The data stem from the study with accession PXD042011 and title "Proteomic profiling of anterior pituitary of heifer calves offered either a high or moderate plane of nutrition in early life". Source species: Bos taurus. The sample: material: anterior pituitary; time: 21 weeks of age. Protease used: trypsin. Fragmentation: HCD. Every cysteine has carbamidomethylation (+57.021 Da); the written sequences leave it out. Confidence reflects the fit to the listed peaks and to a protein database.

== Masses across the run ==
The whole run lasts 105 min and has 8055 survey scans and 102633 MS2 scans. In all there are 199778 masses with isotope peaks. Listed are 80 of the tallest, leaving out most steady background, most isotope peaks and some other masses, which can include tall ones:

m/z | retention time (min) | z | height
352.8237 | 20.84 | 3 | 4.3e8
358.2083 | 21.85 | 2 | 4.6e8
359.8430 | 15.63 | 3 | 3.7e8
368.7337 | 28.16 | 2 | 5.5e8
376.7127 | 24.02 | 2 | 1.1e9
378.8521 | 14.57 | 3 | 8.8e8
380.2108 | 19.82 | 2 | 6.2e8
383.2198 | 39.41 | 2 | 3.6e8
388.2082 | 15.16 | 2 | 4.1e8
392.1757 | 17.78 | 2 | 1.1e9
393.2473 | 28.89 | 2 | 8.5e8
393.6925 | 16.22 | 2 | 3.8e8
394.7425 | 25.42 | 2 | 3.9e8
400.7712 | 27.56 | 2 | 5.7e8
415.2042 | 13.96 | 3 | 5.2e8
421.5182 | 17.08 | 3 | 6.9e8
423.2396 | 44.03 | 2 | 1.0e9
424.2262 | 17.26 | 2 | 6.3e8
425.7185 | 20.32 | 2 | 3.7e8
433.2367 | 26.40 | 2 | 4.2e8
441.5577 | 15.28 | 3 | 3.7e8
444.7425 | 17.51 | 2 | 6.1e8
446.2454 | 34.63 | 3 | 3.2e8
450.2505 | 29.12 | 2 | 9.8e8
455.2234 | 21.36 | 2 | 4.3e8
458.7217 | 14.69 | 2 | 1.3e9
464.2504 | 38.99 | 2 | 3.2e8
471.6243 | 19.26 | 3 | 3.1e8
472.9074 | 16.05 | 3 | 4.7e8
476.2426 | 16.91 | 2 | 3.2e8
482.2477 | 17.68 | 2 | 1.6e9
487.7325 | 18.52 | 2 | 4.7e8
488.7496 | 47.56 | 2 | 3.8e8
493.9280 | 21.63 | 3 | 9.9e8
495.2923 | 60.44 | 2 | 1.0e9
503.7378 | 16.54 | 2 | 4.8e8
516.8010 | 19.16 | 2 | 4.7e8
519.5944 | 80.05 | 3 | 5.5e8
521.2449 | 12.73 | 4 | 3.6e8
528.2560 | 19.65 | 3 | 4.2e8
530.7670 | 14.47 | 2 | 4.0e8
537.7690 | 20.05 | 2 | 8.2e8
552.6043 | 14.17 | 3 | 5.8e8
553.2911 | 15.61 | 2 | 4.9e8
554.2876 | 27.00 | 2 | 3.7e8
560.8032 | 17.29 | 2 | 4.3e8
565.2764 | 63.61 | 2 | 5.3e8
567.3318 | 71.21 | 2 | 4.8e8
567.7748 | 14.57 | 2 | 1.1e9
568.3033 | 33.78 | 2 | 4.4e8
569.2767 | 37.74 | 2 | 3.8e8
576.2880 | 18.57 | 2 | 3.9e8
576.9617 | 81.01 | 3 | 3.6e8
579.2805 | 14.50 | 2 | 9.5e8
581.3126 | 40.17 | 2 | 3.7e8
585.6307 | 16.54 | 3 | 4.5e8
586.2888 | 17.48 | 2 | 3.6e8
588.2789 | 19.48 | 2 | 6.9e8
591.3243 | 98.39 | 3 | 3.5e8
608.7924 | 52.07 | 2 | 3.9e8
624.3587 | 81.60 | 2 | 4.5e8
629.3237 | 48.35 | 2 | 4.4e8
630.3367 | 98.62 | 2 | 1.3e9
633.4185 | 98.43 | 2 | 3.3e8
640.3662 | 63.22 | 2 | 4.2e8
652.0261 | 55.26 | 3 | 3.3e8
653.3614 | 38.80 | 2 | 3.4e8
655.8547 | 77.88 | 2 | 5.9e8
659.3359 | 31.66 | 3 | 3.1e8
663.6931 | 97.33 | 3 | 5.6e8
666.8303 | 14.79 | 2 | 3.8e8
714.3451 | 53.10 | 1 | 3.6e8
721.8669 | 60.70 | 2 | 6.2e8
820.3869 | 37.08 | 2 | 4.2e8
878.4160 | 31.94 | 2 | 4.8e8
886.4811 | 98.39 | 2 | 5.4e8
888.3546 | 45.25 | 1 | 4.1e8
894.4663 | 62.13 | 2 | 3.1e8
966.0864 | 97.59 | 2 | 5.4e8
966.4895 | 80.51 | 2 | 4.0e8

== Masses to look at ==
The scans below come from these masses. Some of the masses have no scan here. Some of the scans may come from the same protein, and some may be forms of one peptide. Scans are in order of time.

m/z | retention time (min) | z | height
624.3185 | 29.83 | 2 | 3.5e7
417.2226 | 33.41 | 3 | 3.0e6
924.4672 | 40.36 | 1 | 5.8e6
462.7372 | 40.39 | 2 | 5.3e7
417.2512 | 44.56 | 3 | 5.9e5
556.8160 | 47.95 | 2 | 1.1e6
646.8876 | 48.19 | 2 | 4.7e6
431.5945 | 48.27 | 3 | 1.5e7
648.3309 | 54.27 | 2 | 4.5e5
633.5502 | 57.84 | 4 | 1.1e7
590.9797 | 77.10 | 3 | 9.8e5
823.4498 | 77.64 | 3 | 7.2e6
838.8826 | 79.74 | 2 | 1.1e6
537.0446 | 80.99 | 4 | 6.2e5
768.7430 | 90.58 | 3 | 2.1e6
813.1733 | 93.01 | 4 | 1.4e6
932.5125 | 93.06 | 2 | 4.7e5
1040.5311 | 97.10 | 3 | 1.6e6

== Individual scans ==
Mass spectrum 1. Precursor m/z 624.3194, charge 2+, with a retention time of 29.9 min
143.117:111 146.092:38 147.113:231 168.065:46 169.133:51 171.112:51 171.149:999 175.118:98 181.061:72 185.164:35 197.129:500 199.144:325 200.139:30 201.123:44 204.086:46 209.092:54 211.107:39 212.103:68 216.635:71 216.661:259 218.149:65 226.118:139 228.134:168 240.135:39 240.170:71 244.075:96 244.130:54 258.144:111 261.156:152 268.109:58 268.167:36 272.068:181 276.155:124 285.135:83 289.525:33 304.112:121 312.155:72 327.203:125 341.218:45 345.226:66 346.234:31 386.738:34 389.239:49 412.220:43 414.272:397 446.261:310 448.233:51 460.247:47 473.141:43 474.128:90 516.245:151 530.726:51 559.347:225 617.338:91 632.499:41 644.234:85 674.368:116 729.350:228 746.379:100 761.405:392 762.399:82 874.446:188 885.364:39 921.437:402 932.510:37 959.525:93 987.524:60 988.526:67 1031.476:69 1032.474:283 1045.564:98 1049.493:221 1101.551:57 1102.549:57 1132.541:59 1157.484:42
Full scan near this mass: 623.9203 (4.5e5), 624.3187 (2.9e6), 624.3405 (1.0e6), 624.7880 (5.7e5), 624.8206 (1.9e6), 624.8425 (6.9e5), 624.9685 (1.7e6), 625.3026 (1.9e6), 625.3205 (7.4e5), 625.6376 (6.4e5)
Ion assignments: 147.113 -> y_1+ +K, 276.155 -> y_2+ +E, 389.239 -> y_3+ +L, 446.261 -> y_4+ +G, 559.347 -> y_5+ +L, 674.368 -> y_6+ +D, 761.405 -> y_7+ +S, 921.437 -> y_8+ +C, 1049.493 -> y_9+ +Q, 199.144 -> b_2+ +VV, 327.203 -> b_3+ +Q, 258.144 -> y_2-H2O+, 1031.476 -> y_9-H2O+, 1032.474 -> y_9-NH3+, 516.245 -> y_9-H2O++, 171.149 -> a_2+, 143.117 -> internal LG-CO, 171.112 -> internal LG, 200.139 -> internal VQ-CO, 228.134 -> internal VQ
Shortlist: {"VVQCSDLGLEK": "near certain, 99%"}

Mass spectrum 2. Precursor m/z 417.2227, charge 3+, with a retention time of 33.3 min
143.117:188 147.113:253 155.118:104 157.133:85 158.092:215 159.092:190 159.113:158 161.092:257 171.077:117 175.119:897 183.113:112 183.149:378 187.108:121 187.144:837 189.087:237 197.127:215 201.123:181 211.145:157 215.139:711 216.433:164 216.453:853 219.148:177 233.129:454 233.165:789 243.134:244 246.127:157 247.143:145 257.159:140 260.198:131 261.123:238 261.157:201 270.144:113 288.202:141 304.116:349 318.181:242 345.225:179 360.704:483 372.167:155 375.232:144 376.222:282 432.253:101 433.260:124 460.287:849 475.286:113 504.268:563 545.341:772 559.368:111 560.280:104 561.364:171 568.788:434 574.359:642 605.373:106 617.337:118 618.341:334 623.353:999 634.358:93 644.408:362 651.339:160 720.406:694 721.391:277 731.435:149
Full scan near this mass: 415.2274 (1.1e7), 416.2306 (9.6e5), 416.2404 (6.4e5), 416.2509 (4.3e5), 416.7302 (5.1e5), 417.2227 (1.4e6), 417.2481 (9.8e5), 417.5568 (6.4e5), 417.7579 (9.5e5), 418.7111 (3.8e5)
Ion assignments: 175.119 -> y_1+ +R, 288.202 -> y_2+ +L, 375.232 -> y_3+ +S, 504.268 -> y_4+ +E, 651.339 -> y_5+ +F, 568.788 -> y_9++, 243.134 -> b_2+ +LE, 158.092 -> y_1-NH3+, 560.280 -> y_9-NH3++, 215.139 -> a_2+
Shortlist: {"LEAERFESLR": "near certain, 99%"}
Likely co-fragmented peptide: TSVSIGLR (2+), giving 189.087 -> b_2+, 345.225 -> y_3+, 545.341 -> y_5+, 644.408 -> y_6+, 731.435 -> y_7+

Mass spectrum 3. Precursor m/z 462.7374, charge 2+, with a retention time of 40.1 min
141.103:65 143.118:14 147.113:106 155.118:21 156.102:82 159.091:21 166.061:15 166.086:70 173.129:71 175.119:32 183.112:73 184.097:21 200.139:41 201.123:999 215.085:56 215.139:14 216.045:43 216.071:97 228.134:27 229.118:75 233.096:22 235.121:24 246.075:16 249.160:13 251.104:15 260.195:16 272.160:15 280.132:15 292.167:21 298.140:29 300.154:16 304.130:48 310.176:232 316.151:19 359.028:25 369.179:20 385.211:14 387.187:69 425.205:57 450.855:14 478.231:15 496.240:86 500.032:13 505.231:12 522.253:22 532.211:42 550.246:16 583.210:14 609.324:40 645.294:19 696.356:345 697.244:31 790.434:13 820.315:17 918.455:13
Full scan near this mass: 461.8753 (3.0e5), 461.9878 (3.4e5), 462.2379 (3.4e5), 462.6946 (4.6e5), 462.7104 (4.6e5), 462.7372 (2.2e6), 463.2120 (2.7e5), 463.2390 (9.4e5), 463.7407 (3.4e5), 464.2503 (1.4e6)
Ion assignments: 147.113 -> y_1+ +K, 310.176 -> y_2+ +Y, 425.205 -> y_3+ +D, 496.240 -> y_4+ +A, 609.324 -> y_5+ +L, 696.356 -> y_6+ +S, 229.118 -> b_2+ +DI, 316.151 -> b_3+ +S, 292.167 -> y_2-H2O+, 478.231 -> y_4-H2O+, 298.140 -> b_3-H2O+, 201.123 -> a_2+, 272.160 -> internal SLA, 300.154 -> internal LAD, 387.187 -> internal SLAD
Shortlist: {"DISLADYK": "near certain, 99%"}

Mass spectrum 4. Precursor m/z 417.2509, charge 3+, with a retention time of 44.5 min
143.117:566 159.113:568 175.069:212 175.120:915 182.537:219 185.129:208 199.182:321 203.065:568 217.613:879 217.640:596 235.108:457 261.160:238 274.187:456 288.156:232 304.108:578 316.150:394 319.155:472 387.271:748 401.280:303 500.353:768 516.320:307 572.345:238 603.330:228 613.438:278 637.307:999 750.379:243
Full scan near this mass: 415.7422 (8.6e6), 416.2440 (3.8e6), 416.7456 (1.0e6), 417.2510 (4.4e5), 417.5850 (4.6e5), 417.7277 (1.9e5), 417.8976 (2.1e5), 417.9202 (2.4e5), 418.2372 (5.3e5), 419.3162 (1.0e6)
Ion assignments: 175.120 -> y_1+ +R, 274.187 -> y_2+ +V, 387.271 -> y_3+ +I, 500.353 -> y_4+ +L, 613.438 -> y_5+ +I, 637.307 -> b_5+, 319.155 -> b_5++, 750.379 -> b_6+ +I
Shortlist: {"HRDIDILIVR": "near certain, 99%"}

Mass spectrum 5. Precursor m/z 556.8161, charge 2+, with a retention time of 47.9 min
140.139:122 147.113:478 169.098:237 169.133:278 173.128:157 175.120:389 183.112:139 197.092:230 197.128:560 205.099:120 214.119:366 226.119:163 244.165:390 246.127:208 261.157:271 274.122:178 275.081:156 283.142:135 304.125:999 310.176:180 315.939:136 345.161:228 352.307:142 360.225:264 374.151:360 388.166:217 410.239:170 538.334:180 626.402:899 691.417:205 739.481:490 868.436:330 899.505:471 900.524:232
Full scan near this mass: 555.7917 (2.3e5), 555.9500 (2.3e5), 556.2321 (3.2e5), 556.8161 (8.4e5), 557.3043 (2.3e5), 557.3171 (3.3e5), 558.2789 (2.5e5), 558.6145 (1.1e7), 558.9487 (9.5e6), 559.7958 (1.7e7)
Ion assignments: 175.120 -> y_1+ +R, 626.402 -> y_6+, 739.481 -> y_7+ +L, 899.505 -> y_8+ +C, 214.119 -> b_2+ +VN, 374.151 -> b_3+ +C, 538.334 -> y_5-NH3+, 197.092 -> b_2-NH3+, 226.119 -> internal APG, 345.161 -> internal CLA, 388.166 -> internal NCL
Shortlist: {"VNCLAPGLIR": "very likely, 90%"}

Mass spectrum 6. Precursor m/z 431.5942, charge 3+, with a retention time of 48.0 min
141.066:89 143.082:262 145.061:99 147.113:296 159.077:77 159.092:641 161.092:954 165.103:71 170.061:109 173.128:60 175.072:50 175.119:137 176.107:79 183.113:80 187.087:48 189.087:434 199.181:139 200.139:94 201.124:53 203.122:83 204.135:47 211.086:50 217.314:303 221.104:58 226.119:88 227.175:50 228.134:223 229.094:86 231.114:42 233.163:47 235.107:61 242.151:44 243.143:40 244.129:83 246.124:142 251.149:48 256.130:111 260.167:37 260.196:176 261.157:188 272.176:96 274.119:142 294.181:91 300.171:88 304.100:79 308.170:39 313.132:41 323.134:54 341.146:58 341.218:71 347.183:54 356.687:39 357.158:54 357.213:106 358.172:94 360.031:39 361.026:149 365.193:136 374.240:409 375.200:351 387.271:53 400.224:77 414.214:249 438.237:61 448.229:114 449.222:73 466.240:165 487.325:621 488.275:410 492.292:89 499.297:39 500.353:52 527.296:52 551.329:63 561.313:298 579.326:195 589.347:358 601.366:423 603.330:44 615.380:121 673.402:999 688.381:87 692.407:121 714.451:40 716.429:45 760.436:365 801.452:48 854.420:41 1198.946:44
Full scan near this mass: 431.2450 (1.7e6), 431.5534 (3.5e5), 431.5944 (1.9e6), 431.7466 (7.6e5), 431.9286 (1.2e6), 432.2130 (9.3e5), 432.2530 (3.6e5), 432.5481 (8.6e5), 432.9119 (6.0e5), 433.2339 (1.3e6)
Ion assignments: 147.113 -> y_1+ +K, 261.157 -> y_2+ +N, 375.200 -> y_3+ +N, 601.366 -> y_5+ +LI, 714.451 -> y_6+ +I, 228.134 -> b_2+ +NL, 365.193 -> b_3+ +H, 466.240 -> b_4+ +T, 579.326 -> b_5+ +L, 692.407 -> b_6+ +I, 244.129 -> y_2-NH3+, 358.172 -> y_3-NH3+, 347.183 -> b_3-H2O+, 448.229 -> b_4-H2O+, 561.313 -> b_5-H2O+, 200.139 -> a_2+, 551.329 -> a_5+, 341.218 -> internal LIN
Shortlist: {"NLHTLILINNK": "near certain, 99%"}

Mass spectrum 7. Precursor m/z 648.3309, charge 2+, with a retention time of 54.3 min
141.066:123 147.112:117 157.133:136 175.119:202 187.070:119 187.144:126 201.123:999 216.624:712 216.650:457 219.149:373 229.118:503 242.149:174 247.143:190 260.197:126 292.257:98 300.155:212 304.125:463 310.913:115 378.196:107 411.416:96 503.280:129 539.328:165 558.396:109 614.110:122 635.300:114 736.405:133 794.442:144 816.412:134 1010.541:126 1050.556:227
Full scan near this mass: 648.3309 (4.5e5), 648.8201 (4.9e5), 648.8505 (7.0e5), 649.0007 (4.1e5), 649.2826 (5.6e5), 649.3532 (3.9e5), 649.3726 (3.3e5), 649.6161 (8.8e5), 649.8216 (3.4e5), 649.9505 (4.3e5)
Ion assignments: none
Shortlist: unassigned

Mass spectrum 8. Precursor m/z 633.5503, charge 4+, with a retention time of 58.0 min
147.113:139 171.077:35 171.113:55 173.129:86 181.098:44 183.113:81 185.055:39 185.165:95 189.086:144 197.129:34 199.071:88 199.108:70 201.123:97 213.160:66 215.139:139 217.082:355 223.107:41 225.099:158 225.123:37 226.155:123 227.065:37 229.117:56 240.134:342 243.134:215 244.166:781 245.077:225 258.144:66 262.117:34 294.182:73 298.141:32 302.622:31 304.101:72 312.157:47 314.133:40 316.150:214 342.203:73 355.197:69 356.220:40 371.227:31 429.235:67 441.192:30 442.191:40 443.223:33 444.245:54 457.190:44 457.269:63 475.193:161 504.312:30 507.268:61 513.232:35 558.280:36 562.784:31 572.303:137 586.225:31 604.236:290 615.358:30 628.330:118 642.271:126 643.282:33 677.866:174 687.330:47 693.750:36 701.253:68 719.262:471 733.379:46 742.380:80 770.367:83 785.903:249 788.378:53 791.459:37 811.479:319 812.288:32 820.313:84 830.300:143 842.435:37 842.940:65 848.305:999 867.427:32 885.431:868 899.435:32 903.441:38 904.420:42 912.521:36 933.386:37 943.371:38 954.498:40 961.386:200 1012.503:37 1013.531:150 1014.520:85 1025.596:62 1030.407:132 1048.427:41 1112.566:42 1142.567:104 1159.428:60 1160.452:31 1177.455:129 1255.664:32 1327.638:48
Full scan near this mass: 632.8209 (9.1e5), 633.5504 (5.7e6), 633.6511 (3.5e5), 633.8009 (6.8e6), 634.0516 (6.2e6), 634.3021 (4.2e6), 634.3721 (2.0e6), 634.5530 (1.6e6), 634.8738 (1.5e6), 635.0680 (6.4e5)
Ion assignments: 147.113 -> y_1+ +K, 244.166 -> y_2+ +P, 444.245 -> y_4+ +AE, 572.303 -> y_5+ +Q, 687.330 -> y_6+ +D, 788.378 -> y_7+ +T, 885.431 -> y_8+ +P, 443.223 -> y_8++, 1013.531 -> y_9+ +K, 507.268 -> y_9++, 1142.567 -> y_10+ +E, 1255.664 -> y_11+ +L, 628.330 -> y_11++, 677.866 -> y_12++ +V, 742.380 -> y_13++ +E, 785.903 -> y_14++ +S, 842.435 -> y_15++ +L, 225.099 -> b_2+ +HS, 475.193 -> b_4+ +SY, 604.236 -> b_5+ +E, 302.622 -> b_5++, 719.262 -> b_6+ +D, 848.305 -> b_7+ +E, 961.386 -> b_8+ +L, 1048.427 -> b_9+ +S, 1177.455 -> b_10+ +E, 226.155 -> y_2-H2O+, 355.197 -> y_3-H2O+, 770.367 -> y_7-H2O+, 867.427 -> y_8-H2O+, 562.784 -> y_10-H2O++, 733.379 -> y_13-H2O++, 457.190 -> b_4-H2O+, 586.225 -> b_5-H2O+, 701.253 -> b_6-H2O+, 830.300 -> b_7-H2O+, 943.371 -> b_8-H2O+, 1030.407 -> b_9-H2O+, 820.313 -> a_7+, 171.113 -> internal PT-CO, 173.129 -> internal LS-CO, 181.098 -> internal PT-H2O, 183.113 -> internal LS-H2O, 185.165 -> internal VL-CO, 189.086 -> internal SE-CO, 199.071 -> internal SE-H2O, 199.108 -> internal PT, 201.123 -> internal LS, 213.160 -> internal VL, 215.139 -> internal EL-CO, 217.082 -> internal SE, 225.123 -> internal EL-H2O, 227.065 -> internal ED-H2O, 229.117 -> internal EV, 240.134 -> internal EK-H2O, 243.134 -> internal EL, 245.077 -> internal ED, 258.144 -> internal EK, 298.141 -> internal AEP, 314.133 -> internal PTD, 316.150 -> internal SEV, 342.203 -> internal EVL, 371.227 -> internal LEK, 429.235 -> internal LSEV, 442.191 -> internal PTDQ, 513.232 -> internal PTDQA, 642.271 -> internal PTDQAE, 842.940 -> y_15++ M+1
Shortlist: {"HSSYEDELSEVLEKPTDQAEPK": "likely, 75%", "none of these": "long shot, 25%"}

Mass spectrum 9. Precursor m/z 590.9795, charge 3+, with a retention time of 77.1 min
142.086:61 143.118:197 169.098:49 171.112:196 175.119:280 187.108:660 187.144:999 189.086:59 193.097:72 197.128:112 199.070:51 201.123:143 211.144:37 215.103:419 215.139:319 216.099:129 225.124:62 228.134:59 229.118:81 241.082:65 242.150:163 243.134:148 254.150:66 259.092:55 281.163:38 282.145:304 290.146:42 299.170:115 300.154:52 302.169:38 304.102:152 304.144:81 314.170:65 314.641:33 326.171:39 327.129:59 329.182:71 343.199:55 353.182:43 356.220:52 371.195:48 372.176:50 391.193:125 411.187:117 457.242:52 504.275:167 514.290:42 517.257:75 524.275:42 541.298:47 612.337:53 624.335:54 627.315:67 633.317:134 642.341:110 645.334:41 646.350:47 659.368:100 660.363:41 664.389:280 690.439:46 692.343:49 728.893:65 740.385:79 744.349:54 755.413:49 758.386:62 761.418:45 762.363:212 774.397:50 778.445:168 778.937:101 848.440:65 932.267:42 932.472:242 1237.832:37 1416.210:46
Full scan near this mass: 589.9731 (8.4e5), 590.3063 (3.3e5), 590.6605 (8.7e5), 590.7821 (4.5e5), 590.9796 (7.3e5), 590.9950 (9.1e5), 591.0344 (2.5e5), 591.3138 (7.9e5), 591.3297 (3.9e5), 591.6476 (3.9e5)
Ion assignments: 175.119 -> y_1+ +R, 290.146 -> y_2+ +D, 391.193 -> y_3+ +T, 504.275 -> y_4+ +I, 633.317 -> y_5+ +E, 762.363 -> y_6+ +E, 932.472 -> y_8+ +GL, 171.112 -> b_2+ +VA, 228.134 -> b_3+ +G, 299.170 -> b_4+ +A, 612.337 -> b_7+ +LAE, 740.385 -> b_9+ +AG, 744.349 -> y_6-H2O+, 281.163 -> b_4-H2O+, 143.118 -> a_2+, 242.150 -> internal GAL, 282.145 -> internal GLE-H2O, 300.154 -> internal GLE, 314.170 -> internal LAE, 372.176 -> internal LEE
Shortlist: {"VAGALAEAGVGLEEITDR": "near certain, 99%"}

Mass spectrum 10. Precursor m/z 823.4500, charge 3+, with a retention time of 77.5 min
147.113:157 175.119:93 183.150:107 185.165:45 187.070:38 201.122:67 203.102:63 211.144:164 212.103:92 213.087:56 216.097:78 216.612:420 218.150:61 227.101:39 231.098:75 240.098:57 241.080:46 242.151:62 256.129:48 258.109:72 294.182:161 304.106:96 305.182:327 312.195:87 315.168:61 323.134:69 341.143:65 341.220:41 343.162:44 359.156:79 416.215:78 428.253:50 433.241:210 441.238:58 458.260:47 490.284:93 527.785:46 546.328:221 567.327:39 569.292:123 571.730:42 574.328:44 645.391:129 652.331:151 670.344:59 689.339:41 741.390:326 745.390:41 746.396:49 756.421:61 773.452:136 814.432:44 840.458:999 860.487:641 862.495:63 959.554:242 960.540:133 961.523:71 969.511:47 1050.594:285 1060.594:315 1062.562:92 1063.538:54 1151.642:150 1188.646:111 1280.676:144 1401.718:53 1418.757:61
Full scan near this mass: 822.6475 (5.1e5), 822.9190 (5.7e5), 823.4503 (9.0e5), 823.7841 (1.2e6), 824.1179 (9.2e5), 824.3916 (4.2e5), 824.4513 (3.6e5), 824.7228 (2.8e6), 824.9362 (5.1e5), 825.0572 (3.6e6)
Ion assignments: 147.113 -> y_1+ +K, 218.150 -> y_2+ +A, 305.182 -> y_3+ +S, 433.241 -> y_4+ +Q, 546.328 -> y_5+ +L, 645.391 -> y_6+ +V, 773.452 -> y_7+ +Q, 860.487 -> y_8+ +S, 959.554 -> y_9+ +V, 1060.594 -> y_10+ +T, 1188.646 -> y_11+ +Q, 1418.757 -> y_13+ +TE, 741.390 -> b_7+, 840.458 -> b_8+ +V, 1050.594 -> b_10+ +PL, 1151.642 -> b_11+ +T, 1280.676 -> b_12+ +E, 201.122 -> y_2-NH3+, 416.215 -> y_4-NH3+, 756.421 -> y_7-NH3+, 1401.718 -> y_13-NH3+, 567.327 -> b_11-H2O++, 746.396 -> b_14-H2O++, 183.150 -> internal PL-CO, 187.070 -> internal GE, 203.102 -> internal TE-CO, 211.144 -> internal PL, 213.087 -> internal TE-H2O, 216.097 -> internal SQ, 231.098 -> internal TE, 240.098 -> internal EQ-H2O, 242.151 -> internal LQ, 258.109 -> internal EQ, 315.168 -> internal VSQ, 341.143 -> internal TEQ-H2O, 341.220 -> internal QVL, 359.156 -> internal TEQ, 428.253 -> internal SQVL, 441.238 -> internal PLTE, 569.292 -> internal PLTEQ, 670.344 -> internal PLTEQT
Shortlist: {"VALRGEDVPLTEQTVSQVLQSAK": "near certain, 99%"}

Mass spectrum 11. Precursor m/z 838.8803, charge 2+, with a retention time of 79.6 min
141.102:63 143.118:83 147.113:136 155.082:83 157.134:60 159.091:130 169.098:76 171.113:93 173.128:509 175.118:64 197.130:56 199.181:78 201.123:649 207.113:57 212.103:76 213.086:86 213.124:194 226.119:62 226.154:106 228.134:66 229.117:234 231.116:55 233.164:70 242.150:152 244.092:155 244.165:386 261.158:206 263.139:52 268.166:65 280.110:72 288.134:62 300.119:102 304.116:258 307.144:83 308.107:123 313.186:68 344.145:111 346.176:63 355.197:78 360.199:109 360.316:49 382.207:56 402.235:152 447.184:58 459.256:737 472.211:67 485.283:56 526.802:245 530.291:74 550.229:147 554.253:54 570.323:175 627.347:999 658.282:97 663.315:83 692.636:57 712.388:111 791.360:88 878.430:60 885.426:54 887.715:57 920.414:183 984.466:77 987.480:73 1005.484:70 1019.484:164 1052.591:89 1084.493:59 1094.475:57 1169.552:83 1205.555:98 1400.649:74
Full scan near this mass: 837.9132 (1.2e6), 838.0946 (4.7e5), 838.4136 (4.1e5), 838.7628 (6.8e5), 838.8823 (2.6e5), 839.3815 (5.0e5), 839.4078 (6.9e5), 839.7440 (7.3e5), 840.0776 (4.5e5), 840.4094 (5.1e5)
Ion assignments: 147.113 -> y_1+ +K, 307.144 -> y_2+ +C, 550.229 -> y_4+ +NE, 663.315 -> y_5+ +L, 920.414 -> y_7+ +EQ, 1019.484 -> y_8+ +V, 1205.555 -> y_9+ +W, 229.117 -> b_2+ +DL, 344.145 -> b_3+ +D, 658.282 -> b_5+ +QW, 201.123 -> a_2+, 159.091 -> immonium W
Shortlist: {"DLDQWVEQLNECK": "near certain, 99%"}

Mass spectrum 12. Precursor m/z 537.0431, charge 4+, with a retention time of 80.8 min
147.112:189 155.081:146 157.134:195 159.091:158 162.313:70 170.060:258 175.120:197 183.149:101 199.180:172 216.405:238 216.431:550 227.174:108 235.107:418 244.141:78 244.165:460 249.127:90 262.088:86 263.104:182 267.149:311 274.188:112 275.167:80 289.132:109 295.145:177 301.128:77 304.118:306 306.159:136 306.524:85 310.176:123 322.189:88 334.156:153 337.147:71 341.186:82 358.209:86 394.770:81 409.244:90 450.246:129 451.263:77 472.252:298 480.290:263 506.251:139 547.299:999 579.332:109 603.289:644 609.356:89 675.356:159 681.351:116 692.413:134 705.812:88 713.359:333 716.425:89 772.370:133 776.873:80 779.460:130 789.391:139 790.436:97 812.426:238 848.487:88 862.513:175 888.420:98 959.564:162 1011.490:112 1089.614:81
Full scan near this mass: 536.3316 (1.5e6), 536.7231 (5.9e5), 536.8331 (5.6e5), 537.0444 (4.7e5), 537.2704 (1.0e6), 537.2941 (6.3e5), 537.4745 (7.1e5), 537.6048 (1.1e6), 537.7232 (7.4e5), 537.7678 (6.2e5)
Ion assignments: 147.112 -> y_1+ +K, 310.176 -> y_2+ +Y, 409.244 -> y_3+ +V, 609.356 -> y_5+ +TV, 779.460 -> y_7+ +GL, 1011.490 -> b_9+, 506.251 -> b_9++
Shortlist: {"THRTDSEIALLEGLTVVYK": "very likely, 90%"}

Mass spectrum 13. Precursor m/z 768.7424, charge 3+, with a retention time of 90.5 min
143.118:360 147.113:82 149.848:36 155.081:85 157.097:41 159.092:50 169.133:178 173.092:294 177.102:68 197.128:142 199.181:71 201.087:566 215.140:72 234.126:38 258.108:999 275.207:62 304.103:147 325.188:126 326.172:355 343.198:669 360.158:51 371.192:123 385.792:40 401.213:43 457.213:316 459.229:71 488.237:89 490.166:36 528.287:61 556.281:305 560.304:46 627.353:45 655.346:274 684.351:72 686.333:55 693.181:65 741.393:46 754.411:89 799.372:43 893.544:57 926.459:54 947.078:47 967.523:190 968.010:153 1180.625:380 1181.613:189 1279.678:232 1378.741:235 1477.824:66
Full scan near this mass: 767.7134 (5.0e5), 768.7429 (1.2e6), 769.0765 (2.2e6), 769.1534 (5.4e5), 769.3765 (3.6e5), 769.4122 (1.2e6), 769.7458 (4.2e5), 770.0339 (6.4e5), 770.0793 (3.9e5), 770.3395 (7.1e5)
Ion assignments: 147.113 -> y_1+ +K, 275.207 -> y_2+ +K, 893.544 -> y_8+, 1180.625 -> y_11+ +GDD, 1279.678 -> y_12+ +V, 1378.741 -> y_13+ +V, 1477.824 -> y_14+ +V, 967.523 -> y_18++, 201.087 -> b_2+ +AE, 258.108 -> b_3+ +G, 371.192 -> b_4+ +I, 926.459 -> b_9+, 1181.613 -> b_12+ +VVG, 173.092 -> a_2+, 343.198 -> a_4+, 157.097 -> internal VG, 169.133 -> internal PV-CO, 197.128 -> internal PV, 326.172 -> internal PVE, 360.158 -> internal VEM, 457.213 -> internal PVEM, 459.229 -> internal VEMV, 556.281 -> internal PVEMV, 655.346 -> internal PVEMVV
Shortlist: {"AEGIPVEMVVVGDDSAFTVLKK": "near certain, 99%"}

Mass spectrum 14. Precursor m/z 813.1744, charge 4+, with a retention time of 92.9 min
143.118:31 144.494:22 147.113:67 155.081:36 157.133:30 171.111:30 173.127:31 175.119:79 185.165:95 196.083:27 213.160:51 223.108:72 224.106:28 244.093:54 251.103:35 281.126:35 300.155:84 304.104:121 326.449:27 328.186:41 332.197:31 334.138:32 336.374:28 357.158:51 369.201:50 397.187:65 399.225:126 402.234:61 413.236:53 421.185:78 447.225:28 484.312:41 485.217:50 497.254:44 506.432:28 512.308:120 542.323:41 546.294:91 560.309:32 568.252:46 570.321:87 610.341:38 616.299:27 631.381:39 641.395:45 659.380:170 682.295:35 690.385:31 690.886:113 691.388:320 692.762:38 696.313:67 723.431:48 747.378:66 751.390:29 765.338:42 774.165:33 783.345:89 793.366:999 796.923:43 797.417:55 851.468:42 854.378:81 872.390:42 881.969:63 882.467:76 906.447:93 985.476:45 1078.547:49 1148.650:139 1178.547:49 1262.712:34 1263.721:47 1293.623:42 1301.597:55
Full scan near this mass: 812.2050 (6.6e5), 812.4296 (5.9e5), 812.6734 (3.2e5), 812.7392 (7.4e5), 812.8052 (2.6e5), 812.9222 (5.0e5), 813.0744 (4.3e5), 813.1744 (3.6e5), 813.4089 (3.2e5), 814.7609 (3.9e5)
Ion assignments: 175.119 -> y_1+ +R, 369.201 -> y_3+ +GH, 497.254 -> y_4+ +Q, 610.341 -> y_5+ +L, 723.431 -> y_6+ +L, 851.468 -> y_7+ +Q, 1148.650 -> y_10+ +PSL, 1262.712 -> y_11+ +N, 747.378 -> y_13++ +AC, 796.923 -> y_14++ +V, 881.969 -> y_16++ +GL, 542.323 -> b_5+, 641.395 -> b_6+ +V, 1301.597 -> b_13+, 882.467 -> y_16++ M+1, 1263.721 -> y_11+ M+1
Shortlist: {"KLVNSVAGCADDALAGLVACNPSLQLLQGHR isolated at M+2": "very likely, 90%"}

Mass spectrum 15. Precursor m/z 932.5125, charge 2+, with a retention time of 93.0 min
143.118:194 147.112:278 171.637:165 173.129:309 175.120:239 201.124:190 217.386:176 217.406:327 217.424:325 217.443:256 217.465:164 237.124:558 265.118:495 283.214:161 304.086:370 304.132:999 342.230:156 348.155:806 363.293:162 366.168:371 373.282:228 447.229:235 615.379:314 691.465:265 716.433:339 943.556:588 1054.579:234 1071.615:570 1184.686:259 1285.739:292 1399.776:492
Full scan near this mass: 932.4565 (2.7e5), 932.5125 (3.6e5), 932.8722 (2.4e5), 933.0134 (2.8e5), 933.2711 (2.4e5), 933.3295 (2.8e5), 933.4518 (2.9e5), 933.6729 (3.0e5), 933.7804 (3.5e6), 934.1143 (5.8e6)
Ion assignments: 147.112 -> y_1+ +K, 373.282 -> y_3+ +LL, 615.379 -> y_5+ +NQ, 716.433 -> y_6+ +T, 943.556 -> y_8+ +NL, 1071.615 -> y_9+ +Q, 1184.686 -> y_10+ +L, 1285.739 -> y_11+ +T, 1399.776 -> y_12+ +N, 265.118 -> b_2+ +TY, 366.168 -> b_3+ +T, 1054.579 -> y_9-NH3+, 348.155 -> b_3-H2O+, 447.229 -> b_4-H2O+, 237.124 -> a_2+, 173.129 -> internal TV-CO, 201.124 -> internal TV
Shortlist: {"TYTVNTLQNLTNQLLK": "near certain, 99%"}

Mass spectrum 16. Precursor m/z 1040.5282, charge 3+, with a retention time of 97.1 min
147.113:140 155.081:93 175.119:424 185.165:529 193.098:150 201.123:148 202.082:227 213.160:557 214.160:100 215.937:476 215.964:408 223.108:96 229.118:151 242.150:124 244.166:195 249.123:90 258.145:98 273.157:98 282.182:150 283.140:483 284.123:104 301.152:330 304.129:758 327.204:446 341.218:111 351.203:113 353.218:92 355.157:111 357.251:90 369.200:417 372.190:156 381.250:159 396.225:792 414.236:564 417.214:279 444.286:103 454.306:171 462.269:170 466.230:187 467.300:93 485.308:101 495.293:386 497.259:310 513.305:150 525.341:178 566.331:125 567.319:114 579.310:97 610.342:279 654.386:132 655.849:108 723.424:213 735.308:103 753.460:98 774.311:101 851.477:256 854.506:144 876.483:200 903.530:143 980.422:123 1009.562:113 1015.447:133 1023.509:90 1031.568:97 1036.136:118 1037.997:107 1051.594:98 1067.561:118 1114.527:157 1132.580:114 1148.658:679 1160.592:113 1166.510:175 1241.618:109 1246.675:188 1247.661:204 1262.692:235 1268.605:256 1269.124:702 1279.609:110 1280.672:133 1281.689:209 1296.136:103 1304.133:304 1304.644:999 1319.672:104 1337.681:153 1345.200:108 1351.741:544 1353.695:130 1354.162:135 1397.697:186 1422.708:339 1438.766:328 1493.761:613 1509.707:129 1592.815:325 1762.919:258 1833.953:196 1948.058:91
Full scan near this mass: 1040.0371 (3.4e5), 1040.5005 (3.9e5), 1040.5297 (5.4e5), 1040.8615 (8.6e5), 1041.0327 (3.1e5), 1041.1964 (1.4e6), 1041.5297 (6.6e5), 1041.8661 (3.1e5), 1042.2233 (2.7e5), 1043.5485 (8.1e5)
Ion assignments: 175.119 -> y_1+ +R, 369.200 -> y_3+ +GH, 497.259 -> y_4+ +Q, 610.342 -> y_5+ +L, 723.424 -> y_6+ +L, 851.477 -> y_7+ +Q, 1051.594 -> y_9+ +SL, 1148.658 -> y_10+ +P, 1262.692 -> y_11+ +N, 1422.708 -> y_12+ +C, 1493.761 -> y_13+ +A, 1592.815 -> y_14+ +V, 1762.919 -> y_16+ +GL, 1833.953 -> y_17+ +A, 1009.562 -> y_19++ +AL, 1268.605 -> y_24++, 1304.133 -> y_25++ +A, 1353.695 -> y_26++ +V, 213.160 -> b_2+ +LV, 327.204 -> b_3+ +N, 414.236 -> b_4+ +S, 513.305 -> b_5+ +V, 396.225 -> b_4-H2O+, 495.293 -> b_5-H2O+, 566.331 -> b_6-H2O+, 567.319 -> b_6-NH3+, 1509.707 -> b_16-H2O+, 185.165 -> a_2+, 485.308 -> a_5+, 201.123 -> internal SL, 202.082 -> internal NS, 242.150 -> internal LQ, 258.145 -> internal SVA, 283.140 -> internal VNS-H2O, 301.152 -> internal VNS, 341.218 -> internal AGLV, 372.190 -> internal NSVA
Shortlist: {"LVNSVAGCADDALAGLVACNPSLQLLQGHR": "near certain, 99%"}

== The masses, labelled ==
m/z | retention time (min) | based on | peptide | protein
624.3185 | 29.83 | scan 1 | VVQCSDLGLEK | DCN
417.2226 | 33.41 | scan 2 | LEAERFESLR | SARS1
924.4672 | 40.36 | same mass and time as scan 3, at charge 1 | DISLADYK | PRDX1
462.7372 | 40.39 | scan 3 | DISLADYK | PRDX1
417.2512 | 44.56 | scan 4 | HRDIDILIVR | IDH3G
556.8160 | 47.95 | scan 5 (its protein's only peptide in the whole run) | VNCLAPGLIR | DHRS4 (rests on one peptide)
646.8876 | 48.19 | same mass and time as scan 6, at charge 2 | NLHTLILINNK | DCN
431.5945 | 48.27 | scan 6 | NLHTLILINNK | DCN
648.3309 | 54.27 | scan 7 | unknown | -
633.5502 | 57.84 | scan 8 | HSSYEDELSEVLEKPTDQAEPK (uncertain) | -
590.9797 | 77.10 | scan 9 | VAGALAEAGVGLEEITDR | TKFC
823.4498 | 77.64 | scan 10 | VALRGEDVPLTEQTVSQVLQSAK | COPZ1
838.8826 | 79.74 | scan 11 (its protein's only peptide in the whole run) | DLDQWVEQLNECK | PPP2CB (rests on one peptide)
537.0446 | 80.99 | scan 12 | THRTDSEIALLEGLTVVYK | COPZ1
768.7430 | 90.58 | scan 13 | AEGIPVEMVVVGDDSAFTVLKK | TKFC
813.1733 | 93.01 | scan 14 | KLVNSVAGCADDALAGLVACNPSLQLLQGHR isolated at M+2 | TKFC
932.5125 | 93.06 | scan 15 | TYTVNTLQNLTNQLLK | COG3
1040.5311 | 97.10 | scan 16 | LVNSVAGCADDALAGLVACNPSLQLLQGHR | TKFC

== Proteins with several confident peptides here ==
- Scans 1 and 6: 2 peptides of Decorin (DCN, P21793). These scans cover residues 65-75 and 107-117 of its 360 residues.
- Scans 9, 13, 14 and 16: 4 peptides of Triokinase/FMN cyclase (TKFC, Q58DK4). These scans cover residues 5-35, 127-148 and 163-180 of its 578 residues.
- Scans 10 and 12: 2 peptides of Coatomer subunit zeta-1 (COPZ1, P35604). These scans cover residues 52-70 and 146-168 of its 177 residues.